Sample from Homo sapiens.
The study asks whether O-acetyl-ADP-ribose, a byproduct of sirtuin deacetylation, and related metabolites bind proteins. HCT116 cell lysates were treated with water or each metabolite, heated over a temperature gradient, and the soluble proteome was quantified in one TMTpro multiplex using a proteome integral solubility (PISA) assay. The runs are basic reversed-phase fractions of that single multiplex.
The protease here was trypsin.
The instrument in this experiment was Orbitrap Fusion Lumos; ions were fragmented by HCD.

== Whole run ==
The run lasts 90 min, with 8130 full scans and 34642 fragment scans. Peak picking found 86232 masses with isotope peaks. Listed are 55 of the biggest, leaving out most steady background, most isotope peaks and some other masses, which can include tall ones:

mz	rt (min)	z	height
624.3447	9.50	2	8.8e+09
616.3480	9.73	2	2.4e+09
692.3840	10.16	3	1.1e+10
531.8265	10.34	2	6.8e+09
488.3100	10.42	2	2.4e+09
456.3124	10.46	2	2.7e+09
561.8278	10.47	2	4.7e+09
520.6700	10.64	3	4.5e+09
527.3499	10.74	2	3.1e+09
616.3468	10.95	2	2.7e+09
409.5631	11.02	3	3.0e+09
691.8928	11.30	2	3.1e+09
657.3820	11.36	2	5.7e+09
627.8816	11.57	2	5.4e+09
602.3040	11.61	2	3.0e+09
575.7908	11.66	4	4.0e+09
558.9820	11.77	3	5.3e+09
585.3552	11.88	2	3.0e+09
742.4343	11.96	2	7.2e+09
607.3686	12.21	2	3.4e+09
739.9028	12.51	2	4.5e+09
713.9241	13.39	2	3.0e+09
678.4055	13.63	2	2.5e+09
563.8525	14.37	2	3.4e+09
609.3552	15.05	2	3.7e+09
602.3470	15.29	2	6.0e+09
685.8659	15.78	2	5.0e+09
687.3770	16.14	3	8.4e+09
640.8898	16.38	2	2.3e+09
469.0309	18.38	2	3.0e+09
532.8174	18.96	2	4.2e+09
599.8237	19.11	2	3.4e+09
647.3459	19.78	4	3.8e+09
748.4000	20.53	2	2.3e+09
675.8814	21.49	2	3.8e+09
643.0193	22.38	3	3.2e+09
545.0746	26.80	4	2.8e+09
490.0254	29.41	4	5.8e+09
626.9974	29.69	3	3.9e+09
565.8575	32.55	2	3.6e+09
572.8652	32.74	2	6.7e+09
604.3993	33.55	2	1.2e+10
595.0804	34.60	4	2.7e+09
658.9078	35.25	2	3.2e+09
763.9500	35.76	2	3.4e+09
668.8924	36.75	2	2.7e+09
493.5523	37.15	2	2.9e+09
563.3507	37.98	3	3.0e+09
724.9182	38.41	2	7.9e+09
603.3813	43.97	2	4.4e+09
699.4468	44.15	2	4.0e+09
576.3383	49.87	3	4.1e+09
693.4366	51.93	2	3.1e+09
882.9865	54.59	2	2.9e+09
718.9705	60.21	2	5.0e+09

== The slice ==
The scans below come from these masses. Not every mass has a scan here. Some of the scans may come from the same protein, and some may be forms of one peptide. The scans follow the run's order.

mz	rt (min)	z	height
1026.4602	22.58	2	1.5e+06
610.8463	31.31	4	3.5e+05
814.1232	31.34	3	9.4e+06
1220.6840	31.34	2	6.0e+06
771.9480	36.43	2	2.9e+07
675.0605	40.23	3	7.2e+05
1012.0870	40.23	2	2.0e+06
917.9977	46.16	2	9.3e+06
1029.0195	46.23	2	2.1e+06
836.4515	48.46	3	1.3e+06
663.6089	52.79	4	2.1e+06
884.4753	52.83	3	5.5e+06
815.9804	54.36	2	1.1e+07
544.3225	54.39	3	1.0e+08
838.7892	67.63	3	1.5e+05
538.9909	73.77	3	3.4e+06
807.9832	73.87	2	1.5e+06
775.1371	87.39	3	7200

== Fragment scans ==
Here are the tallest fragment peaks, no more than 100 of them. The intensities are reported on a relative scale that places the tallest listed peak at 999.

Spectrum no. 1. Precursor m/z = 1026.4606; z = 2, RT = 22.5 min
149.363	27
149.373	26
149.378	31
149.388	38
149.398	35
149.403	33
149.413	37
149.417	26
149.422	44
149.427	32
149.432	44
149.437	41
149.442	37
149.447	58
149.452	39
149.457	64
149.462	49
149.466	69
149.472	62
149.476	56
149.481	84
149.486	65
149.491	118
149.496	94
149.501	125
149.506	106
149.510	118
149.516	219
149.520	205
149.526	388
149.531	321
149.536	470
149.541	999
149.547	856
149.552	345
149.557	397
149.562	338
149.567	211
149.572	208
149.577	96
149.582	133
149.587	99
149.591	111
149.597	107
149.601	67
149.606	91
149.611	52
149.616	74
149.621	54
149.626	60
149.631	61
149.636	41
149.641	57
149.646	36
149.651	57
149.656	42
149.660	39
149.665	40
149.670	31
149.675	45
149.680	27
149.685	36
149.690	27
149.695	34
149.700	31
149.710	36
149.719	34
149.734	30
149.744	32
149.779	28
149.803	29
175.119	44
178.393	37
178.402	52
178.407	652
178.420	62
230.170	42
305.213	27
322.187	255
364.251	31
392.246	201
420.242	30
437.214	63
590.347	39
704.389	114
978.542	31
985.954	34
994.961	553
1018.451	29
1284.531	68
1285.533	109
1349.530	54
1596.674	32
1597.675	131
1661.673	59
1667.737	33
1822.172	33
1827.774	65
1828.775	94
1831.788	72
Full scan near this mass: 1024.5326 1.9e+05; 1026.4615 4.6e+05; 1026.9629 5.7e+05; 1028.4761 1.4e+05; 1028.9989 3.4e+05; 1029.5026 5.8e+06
Peak identities:
ion	m/z
y1+	175.119
y2+	322.187
y3+	437.214
b1+	392.246
b3+	590.347
b4+	704.389
y11-CH4SO+	1284.531
y14-CH4SO+	1596.674
a1+	364.251
intact tag	305.213
Leading candidate: [TMTpro]-SPTNPGFM[Oxidation]TC[Carbamidomethyl]SDDFR
Estimated confidence: 25%
Protein: Cleavage stimulation factor subunit 1 (CSTF1, Q05048), if the peptide is right

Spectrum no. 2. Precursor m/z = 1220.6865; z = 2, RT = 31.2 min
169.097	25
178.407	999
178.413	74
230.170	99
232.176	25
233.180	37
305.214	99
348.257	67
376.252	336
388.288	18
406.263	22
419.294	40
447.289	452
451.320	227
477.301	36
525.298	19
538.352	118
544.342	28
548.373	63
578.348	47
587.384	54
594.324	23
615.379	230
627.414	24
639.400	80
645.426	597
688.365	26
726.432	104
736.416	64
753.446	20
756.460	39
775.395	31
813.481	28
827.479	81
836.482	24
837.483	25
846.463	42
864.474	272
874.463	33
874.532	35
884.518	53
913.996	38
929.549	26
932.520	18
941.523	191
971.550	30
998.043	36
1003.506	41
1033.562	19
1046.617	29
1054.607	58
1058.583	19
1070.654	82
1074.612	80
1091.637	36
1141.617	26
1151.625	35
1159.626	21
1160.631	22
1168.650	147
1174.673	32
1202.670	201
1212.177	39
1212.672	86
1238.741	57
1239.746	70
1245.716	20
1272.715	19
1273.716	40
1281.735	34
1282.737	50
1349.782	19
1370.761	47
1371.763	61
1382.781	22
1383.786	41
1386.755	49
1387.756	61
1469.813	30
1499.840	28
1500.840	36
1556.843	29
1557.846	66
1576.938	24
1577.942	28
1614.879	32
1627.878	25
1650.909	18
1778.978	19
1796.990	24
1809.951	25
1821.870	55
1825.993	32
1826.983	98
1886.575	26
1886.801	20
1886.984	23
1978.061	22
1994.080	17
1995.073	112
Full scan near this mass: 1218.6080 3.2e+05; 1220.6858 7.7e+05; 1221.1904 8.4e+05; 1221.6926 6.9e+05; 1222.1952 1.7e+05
Peak identities:
ion	m/z
y1+	451.320
y2+	538.352
y3+	639.400
y4+	726.432
y5+	827.479
y6+	941.523
y7+	1054.607
y8+	1168.650
y9+	1281.735
y10+	1382.781
y11+	1469.813
y12+	1556.843
y13+	1627.878
y15+	1825.993
y17+	1994.080
b1+	376.252
b2+	447.289
b3+	544.342
b4+	615.379
b6+	813.481
b7+	884.518
b8+	971.550
b9+	1058.583
b10+	1159.626
b11+	1272.715
b12+	1386.755
b13+	1499.840
y8-NH3+	1151.625
b10-H2O+	1141.617
a1+	348.257
a2+	419.294
a4+	587.384
prec-NH3++	1212.177
intact tag	305.214
b10+ iso1	1160.631
prec-NH3++ iso1	1212.672
y9+ iso1	1282.737
b12+ iso1	1387.756
b13+ iso1	1500.840
Leading candidate: [TMTpro]-AAPAPTASSTININTSTSK[TMTpro]
Estimated confidence: 99%
Protein: CDK2-associated and cullin domain-containing protein 1 (CACUL1, Q86Y37)

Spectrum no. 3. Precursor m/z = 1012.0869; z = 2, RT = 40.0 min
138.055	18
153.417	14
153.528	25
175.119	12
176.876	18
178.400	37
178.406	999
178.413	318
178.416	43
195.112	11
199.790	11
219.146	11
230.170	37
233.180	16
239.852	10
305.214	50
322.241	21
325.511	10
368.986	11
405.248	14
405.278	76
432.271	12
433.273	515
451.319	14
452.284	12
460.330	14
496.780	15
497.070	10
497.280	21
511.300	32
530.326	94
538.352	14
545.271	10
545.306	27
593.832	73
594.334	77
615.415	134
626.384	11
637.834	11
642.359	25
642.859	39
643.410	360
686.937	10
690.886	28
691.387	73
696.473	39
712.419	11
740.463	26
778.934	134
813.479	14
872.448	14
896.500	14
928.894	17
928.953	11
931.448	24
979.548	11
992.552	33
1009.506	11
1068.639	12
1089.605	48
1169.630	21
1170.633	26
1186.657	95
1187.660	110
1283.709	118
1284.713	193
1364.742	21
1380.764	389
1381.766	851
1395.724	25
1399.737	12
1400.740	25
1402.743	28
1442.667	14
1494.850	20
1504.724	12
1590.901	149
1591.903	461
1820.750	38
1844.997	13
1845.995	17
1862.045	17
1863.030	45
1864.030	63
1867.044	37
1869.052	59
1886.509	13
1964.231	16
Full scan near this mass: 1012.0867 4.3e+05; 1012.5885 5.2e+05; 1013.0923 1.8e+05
Peak identities:
ion	m/z
y1+	175.119
y5+	511.300
y10+	992.552
y10++	496.780
y11+	1089.605
y11++	545.306
y12+	1186.657
y12++	593.832
y13+	1283.709
y13++	642.359
y14+	1380.764
y14++	690.886
y16+	1590.901
b1+	433.273
b2+	530.326
b3+	643.410
b4+	740.463
y12-NH3+	1169.630
b3-NH3+	626.384
b13-H2O+	1591.903
a1+	405.278
a3+	615.415
PP internal	195.112
PLPP internal	405.248
intact tag	305.214
y12++ iso1	594.334
y12-NH3+ iso1	1170.633
y12+ iso1	1187.660
Leading candidate: [TMTpro]-QPLPPPPPPSSIPAPAR
Estimated confidence: 99%
Protein: CDK2-associated and cullin domain-containing protein 1 (CACUL1, Q86Y37)

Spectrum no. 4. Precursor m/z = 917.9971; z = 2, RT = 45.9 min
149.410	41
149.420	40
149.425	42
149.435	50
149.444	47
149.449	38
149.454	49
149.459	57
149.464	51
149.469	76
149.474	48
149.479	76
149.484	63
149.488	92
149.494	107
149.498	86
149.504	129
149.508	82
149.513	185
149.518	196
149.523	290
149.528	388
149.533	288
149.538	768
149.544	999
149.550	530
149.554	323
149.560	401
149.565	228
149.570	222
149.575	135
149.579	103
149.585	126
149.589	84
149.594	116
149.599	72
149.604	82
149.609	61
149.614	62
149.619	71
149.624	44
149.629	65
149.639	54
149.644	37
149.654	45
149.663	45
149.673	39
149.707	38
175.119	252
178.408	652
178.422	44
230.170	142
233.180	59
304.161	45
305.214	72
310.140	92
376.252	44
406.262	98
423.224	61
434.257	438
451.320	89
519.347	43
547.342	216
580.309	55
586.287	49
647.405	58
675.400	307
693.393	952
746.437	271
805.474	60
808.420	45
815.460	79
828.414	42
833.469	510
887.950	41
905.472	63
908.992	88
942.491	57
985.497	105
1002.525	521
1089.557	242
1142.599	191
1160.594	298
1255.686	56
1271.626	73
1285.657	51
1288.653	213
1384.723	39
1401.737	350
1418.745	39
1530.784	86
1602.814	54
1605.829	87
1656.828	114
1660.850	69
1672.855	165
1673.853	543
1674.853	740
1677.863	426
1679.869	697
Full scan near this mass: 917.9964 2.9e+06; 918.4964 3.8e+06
Peak identities:
ion	m/z
y1+	175.119
y2+	304.161
y4+	580.309
y5+	693.393
y6+	808.420
y7+	905.472
y8+	1002.525
y9+	1089.557
y10+	1160.594
y11+	1288.653
y12+	1401.737
b1+	434.257
b2+	547.342
b3+	675.400
b4+	746.437
b5+	833.469
b8+	1142.599
b9+	1255.686
b10+	1418.745
y8-NH3+	985.497
y11-NH3+	1271.626
b5-H2O+	815.460
a1+	406.262
a2+	519.347
a3+	647.405
a5+	805.474
prec-H2O++	908.992
PPD internal	310.140
PPDL internal	423.224
PPDLY internal	586.287
intact tag	305.214
Leading candidate: [TMTpro]-ELQASPPDLYIER
Estimated confidence: 99%
Protein: CDK2-associated and cullin domain-containing protein 1 (CACUL1, Q86Y37)

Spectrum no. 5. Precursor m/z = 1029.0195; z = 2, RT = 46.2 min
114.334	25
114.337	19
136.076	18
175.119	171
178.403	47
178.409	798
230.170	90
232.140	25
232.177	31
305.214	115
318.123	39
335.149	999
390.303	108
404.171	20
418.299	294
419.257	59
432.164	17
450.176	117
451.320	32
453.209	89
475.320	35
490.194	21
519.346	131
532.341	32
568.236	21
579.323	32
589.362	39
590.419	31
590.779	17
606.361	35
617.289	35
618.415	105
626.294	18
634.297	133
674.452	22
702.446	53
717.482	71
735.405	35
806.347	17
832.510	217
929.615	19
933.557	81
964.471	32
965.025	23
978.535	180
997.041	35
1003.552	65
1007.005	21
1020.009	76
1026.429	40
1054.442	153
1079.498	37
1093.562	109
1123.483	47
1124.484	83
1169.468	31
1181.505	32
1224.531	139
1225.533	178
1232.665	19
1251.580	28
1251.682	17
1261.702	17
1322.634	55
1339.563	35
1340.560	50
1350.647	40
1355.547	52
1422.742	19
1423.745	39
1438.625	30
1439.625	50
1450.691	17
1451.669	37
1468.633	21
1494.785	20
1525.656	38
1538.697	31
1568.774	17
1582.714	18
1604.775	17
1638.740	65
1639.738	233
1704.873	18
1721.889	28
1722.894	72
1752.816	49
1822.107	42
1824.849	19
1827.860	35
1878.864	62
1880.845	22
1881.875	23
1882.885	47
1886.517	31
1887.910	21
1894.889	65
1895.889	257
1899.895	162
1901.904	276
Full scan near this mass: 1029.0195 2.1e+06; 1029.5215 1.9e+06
Peak identities:
ion	m/z
y1+	175.119
y2+	232.140
y5+	579.323
y9+	978.535
y10+	1093.562
y12+	1322.634
y13+	1451.669
y14+	1582.714
y15+	1639.738
b1+	418.299
b2+	475.320
b3+	606.361
b4+	735.405
b6+	964.471
b7+	1079.498
b9+	1251.580
b10+	1350.647
a1+	390.303
prec-H2O++	1020.009
imm Y	136.076
intact tag	305.214
Leading candidate: [TMTpro]-LGMENDDTAVQYAIGR
Estimated confidence: 99%
Protein: Cleavage stimulation factor subunit 1 (CSTF1, Q05048)

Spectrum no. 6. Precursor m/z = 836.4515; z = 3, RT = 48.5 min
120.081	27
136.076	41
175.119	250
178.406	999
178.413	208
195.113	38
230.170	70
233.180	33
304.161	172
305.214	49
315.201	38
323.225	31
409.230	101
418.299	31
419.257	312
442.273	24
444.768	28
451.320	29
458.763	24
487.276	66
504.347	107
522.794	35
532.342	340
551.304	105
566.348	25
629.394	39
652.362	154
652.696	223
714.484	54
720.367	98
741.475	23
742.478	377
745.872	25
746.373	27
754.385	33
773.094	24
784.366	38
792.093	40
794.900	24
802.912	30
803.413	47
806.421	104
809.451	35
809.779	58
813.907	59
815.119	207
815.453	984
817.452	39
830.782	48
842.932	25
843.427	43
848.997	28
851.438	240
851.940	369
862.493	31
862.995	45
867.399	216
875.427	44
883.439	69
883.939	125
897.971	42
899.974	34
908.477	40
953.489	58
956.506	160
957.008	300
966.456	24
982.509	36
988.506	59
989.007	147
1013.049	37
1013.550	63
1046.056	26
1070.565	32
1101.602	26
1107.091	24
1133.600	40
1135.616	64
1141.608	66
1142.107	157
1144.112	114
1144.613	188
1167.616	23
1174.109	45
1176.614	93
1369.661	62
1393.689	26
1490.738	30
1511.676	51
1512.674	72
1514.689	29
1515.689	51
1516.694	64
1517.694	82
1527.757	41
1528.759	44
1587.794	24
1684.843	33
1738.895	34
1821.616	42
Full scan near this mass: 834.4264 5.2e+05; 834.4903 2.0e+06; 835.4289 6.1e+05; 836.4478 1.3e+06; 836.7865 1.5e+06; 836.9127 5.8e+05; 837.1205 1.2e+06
Peak identities:
ion	m/z
y1+	175.119
y6+	784.366
y16++	883.439
y18++	988.506
b1+	419.257
b2+	532.342
b3+	629.394
b4+	742.478
b14++	862.493
y6-CH4SO+	720.367
y16-CH4SO++	851.438
y18-CH4SO++	956.506
a2+	504.347
a4+	714.484
prec-CH4SO+++	815.119
prec-NH3+++	830.782
imm Y	136.076
intact tag	305.214
y16-CH4SO++ iso1	851.940
b14++ iso1	862.995
y16++ iso1	883.939
y18-CH4SO++ iso1	957.008
Leading candidate: [TMTpro]-NLPLPPPPPPR[Methyl]GGDLM[Oxidation]AYDR
Estimated confidence: 30%
Protein: Heterogeneous nuclear ribonucleoprotein K (HNRNPK, P61978), if the peptide is right

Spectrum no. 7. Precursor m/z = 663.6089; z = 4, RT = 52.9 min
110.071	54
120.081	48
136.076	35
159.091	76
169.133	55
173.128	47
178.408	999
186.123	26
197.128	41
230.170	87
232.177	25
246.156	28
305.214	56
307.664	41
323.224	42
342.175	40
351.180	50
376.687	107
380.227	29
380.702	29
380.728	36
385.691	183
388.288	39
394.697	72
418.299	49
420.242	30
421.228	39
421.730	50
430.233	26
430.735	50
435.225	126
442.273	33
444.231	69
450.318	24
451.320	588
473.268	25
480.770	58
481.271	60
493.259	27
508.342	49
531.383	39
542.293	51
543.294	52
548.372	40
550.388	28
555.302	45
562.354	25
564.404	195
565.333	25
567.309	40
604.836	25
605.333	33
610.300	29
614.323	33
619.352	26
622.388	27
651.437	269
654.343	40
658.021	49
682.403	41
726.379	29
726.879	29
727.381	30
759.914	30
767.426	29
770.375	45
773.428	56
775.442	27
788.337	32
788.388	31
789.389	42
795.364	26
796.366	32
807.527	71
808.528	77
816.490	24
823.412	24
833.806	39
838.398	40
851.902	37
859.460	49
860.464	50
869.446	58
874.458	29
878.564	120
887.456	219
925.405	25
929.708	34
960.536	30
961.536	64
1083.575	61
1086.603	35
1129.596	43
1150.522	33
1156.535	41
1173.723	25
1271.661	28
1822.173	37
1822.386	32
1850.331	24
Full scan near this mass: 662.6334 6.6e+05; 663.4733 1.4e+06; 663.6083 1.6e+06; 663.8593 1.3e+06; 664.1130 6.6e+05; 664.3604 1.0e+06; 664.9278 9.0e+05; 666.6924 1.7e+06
Peak identities:
ion	m/z
y1+	451.320
y2+	564.404
y3+	651.437
y5+	807.527
y6+	878.564
b1+	442.273
b3+	614.323
b3++	307.664
b4++	351.180
b5+	788.388
b5++	394.697
b6+	887.456
b6++	444.231
b8+	1083.575
b8++	542.293
b4-H2O++	342.175
b5-H2O+	770.375
b5-H2O++	385.691
b6-H2O+	869.446
b6-H2O++	435.225
a6+	859.460
imm H	110.071
imm W	159.091
intact tag	305.214
a6+ iso1	860.464
Leading candidate: [TMTpro]-HGDSSVPVWSGM[Oxidation]NVAGVSLK[TMTpro]
Estimated confidence: 90%
Could also be: [TMTpro]-HGDSSVPVW[Oxidation]SGMNVAGVSLK[TMTpro] - 5%
Protein: L-lactate dehydrogenase A chain (LDHA, P00338)

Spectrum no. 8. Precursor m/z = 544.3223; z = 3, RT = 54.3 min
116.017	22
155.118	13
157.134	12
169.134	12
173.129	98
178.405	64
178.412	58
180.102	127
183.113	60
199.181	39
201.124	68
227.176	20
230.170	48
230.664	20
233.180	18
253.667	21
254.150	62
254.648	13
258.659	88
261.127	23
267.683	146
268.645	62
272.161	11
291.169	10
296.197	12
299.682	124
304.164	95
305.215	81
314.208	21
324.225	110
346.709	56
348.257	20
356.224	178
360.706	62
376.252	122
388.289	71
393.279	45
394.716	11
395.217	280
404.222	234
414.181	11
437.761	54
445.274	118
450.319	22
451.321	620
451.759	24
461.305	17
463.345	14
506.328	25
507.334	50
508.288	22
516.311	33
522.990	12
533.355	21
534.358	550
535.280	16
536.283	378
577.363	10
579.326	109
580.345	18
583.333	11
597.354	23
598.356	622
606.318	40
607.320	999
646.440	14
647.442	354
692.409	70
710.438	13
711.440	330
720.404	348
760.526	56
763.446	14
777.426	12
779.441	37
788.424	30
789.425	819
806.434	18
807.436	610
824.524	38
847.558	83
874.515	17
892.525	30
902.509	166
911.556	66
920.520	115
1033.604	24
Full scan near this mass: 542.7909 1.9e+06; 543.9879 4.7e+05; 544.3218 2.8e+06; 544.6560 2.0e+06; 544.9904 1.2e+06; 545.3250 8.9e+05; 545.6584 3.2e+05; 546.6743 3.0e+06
Peak identities:
ion	m/z
y1+	451.321
y2+	598.356
y2++	299.682
y3+	711.440
y3++	356.224
y4+	824.524
y5+	911.556
b1+	376.252
b2+	536.283
b3+	607.320
b4+	720.404
b5+	807.436
b6+	920.520
b7+	1033.604
y2-CH4SO+	534.358
y2-H2O+	580.345
y2-CH4SO++	267.683
y2-NH3++	291.169
y3-CH4SO+	647.442
y3-CH4SO++	324.225
y4-CH4SO+	760.526
y5-CH4SO+	847.558
b5-H2O+	789.425
b6-H2O+	902.509
a1+	348.257
a2+	508.288
a3+	579.326
a4+	692.409
a5+	779.441
a6+	892.525
prec-CH4SO+++	522.990
IS-CO internal	173.129
IS-H2O internal	183.113
IL-CO internal	199.181
IS internal	201.124
IL internal	227.176
AIS-H2O internal	254.150
LM[Oxidation] internal	261.127
AIS internal	272.161
ISI-H2O internal	296.197
ISI internal	314.208
intact tag	305.215
Leading candidate: [TMTpro]-AC[Carbamidomethyl]AISILM[Oxidation]K[TMTpro]
Estimated confidence: 99%
Protein: L-lactate dehydrogenase A chain (LDHA, P00338)

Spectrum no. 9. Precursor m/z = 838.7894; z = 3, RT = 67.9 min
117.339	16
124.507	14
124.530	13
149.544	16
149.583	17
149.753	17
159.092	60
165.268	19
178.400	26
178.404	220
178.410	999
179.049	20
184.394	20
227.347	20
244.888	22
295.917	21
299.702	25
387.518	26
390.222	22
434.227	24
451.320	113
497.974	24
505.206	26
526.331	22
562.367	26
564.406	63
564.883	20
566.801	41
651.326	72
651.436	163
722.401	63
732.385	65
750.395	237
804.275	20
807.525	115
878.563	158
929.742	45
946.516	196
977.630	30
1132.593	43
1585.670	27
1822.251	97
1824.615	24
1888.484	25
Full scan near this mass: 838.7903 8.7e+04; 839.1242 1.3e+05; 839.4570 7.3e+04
Against scan 7, this peptide measures about 137.06 Da lighter. The peaks in common include that scan's y1+, y2+, y3+, y5+ and y6+. Shifted by that mass: that scan's b5+ to 651.326 (b4+ here), b6+ to 750.395 (b5+ here), b8+ to 946.516 (b7+ here).
Peak identities:
ion	m/z
y1+	451.320
y2+	564.406
y3+	651.436
y5+	807.525
y6+	878.563
y7+	977.630
b4+	651.326
b5+	750.395
b7+	946.516
b8+	1132.593
b5-H2O+	732.385
a5+	722.401
imm W	159.092
Leading candidate: [TMTpro]-GDSSVPVWSGM[Oxidation]NVAGVSLK[TMTpro]
Estimated confidence: 99%
Protein: L-lactate dehydrogenase A chain (LDHA, P00338)

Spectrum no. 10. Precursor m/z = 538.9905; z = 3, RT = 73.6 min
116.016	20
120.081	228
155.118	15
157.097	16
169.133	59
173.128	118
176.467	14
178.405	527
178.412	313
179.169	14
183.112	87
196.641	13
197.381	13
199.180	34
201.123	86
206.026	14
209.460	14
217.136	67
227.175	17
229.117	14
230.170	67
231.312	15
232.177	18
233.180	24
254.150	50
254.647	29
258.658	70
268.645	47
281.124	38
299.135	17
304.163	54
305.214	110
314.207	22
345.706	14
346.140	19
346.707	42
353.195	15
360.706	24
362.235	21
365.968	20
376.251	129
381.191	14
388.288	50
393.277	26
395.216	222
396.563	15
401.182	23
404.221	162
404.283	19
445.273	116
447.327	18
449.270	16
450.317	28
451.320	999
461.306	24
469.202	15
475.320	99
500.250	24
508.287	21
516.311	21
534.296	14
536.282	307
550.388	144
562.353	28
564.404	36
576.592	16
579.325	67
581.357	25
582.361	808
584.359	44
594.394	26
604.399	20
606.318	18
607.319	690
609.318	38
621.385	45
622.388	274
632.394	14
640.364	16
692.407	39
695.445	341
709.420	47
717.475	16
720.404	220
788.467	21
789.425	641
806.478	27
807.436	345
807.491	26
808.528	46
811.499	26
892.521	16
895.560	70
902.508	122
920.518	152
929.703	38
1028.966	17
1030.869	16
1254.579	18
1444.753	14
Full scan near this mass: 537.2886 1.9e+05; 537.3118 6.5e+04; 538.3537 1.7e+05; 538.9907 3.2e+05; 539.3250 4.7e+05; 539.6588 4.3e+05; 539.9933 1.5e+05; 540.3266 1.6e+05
Relative to scan 8, the neutral mass is about 16.00 Da lighter. Recurring here: scan 8's b1+, b2+, b3+, b4+, b5+, b6+ and y1+. Shifted by that mass: scan 8's y2+ to 582.361, y3+ to 695.445, y4+ to 808.528, y5+ to 895.560.
Peak identities:
ion	m/z
y1+	451.320
y2+	582.361
y3+	695.445
y4+	808.528
y5+	895.560
b1+	376.251
b2+	536.282
b3+	607.319
b4+	720.404
b5+	807.436
b6+	920.518
b5-H2O+	789.425
b6-H2O+	902.508
a2+	508.287
a3+	579.325
a4+	692.407
a6+	892.521
IS-CO internal	173.128
IS-H2O internal	183.112
IL-CO internal	199.180
IS internal	201.123
IL internal	227.175
ISI internal	314.207
intact tag	305.214
Leading candidate: [TMTpro]-AC[Carbamidomethyl]AISILMK[TMTpro]
Estimated confidence: 99%
Protein: L-lactate dehydrogenase A chain (LDHA, P00338)

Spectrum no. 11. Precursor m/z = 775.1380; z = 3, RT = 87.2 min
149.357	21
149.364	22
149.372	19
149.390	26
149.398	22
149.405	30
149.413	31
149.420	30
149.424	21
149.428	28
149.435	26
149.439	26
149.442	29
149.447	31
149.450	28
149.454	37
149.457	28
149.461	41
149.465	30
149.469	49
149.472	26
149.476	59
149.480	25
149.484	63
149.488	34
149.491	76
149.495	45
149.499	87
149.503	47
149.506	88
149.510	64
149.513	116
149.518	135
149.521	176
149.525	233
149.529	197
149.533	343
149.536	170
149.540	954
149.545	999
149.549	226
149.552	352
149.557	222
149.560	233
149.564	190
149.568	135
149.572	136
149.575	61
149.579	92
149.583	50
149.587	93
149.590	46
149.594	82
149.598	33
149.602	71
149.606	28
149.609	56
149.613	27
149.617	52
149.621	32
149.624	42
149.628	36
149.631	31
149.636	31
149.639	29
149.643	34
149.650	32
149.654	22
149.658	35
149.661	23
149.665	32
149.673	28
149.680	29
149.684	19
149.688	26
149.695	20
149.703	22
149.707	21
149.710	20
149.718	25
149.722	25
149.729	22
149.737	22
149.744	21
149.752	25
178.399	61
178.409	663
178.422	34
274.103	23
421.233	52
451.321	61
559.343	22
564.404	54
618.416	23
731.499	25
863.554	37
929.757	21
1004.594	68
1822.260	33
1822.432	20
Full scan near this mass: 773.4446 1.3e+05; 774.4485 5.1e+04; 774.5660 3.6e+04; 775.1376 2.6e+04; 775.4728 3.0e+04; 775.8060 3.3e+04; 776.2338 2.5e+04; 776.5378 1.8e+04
Peak identities:
ion	m/z
y1+	451.321
y2+	564.404
y5+	863.554
b3+	618.416
b4+	731.499
b7+	1004.594
Leading candidate: [TMTpro]-ILSISADIETIGEILK[TMTpro]
Estimated confidence: 45%
Protein: Heterogeneous nuclear ribonucleoprotein K (HNRNPK, P61978), if the peptide is right

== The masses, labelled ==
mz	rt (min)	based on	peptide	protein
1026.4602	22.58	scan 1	[TMTpro]-SPTNPGFM[Oxidation]TC[Carbamidomethyl]SDDFR (only a guess)	CSTF1, if the peptide is right
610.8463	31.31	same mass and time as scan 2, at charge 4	[TMTpro]-AAPAPTASSTININTSTSK[TMTpro]	CACUL1
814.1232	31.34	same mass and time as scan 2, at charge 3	[TMTpro]-AAPAPTASSTININTSTSK[TMTpro]	CACUL1
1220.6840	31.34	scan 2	[TMTpro]-AAPAPTASSTININTSTSK[TMTpro]	CACUL1
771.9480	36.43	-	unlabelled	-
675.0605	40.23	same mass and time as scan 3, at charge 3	[TMTpro]-QPLPPPPPPSSIPAPAR	CACUL1
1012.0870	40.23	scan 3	[TMTpro]-QPLPPPPPPSSIPAPAR	CACUL1
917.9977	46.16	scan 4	[TMTpro]-ELQASPPDLYIER	CACUL1
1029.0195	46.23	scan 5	[TMTpro]-LGMENDDTAVQYAIGR	CSTF1
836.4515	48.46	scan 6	[TMTpro]-NLPLPPPPPPR[Methyl]GGDLM[Oxidation]AYDR (only a guess)	HNRNPK, if the peptide is right
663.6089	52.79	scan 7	[TMTpro]-HGDSSVPVWSGM[Oxidation]NVAGVSLK[TMTpro] (site uncertain)	LDHA
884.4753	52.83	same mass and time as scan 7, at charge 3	[TMTpro]-HGDSSVPVWSGM[Oxidation]NVAGVSLK[TMTpro] (site uncertain)	LDHA
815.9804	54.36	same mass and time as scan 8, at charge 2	[TMTpro]-AC[Carbamidomethyl]AISILM[Oxidation]K[TMTpro]	LDHA
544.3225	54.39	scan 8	[TMTpro]-AC[Carbamidomethyl]AISILM[Oxidation]K[TMTpro]	LDHA
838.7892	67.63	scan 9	[TMTpro]-GDSSVPVWSGM[Oxidation]NVAGVSLK[TMTpro]	LDHA
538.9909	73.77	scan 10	[TMTpro]-AC[Carbamidomethyl]AISILMK[TMTpro]	LDHA
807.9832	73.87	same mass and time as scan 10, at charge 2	[TMTpro]-AC[Carbamidomethyl]AISILMK[TMTpro]	LDHA
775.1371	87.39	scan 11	[TMTpro]-ILSISADIETIGEILK[TMTpro] (only a guess)	HNRNPK, if the peptide is right

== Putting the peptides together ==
- Scans 2, 3 and 4: 3 peptides of CDK2-associated and cullin domain-containing protein 1 (CACUL1, Q86Y37). These scans cover residues 34-50, 103-121 and 197-209 of its 369 residues.
- Scans 7, 8, 9 and 10: 3 peptides of L-lactate dehydrogenase A chain (LDHA, P00338). These scans cover residues 34-42 and 193-212 of its 332 residues.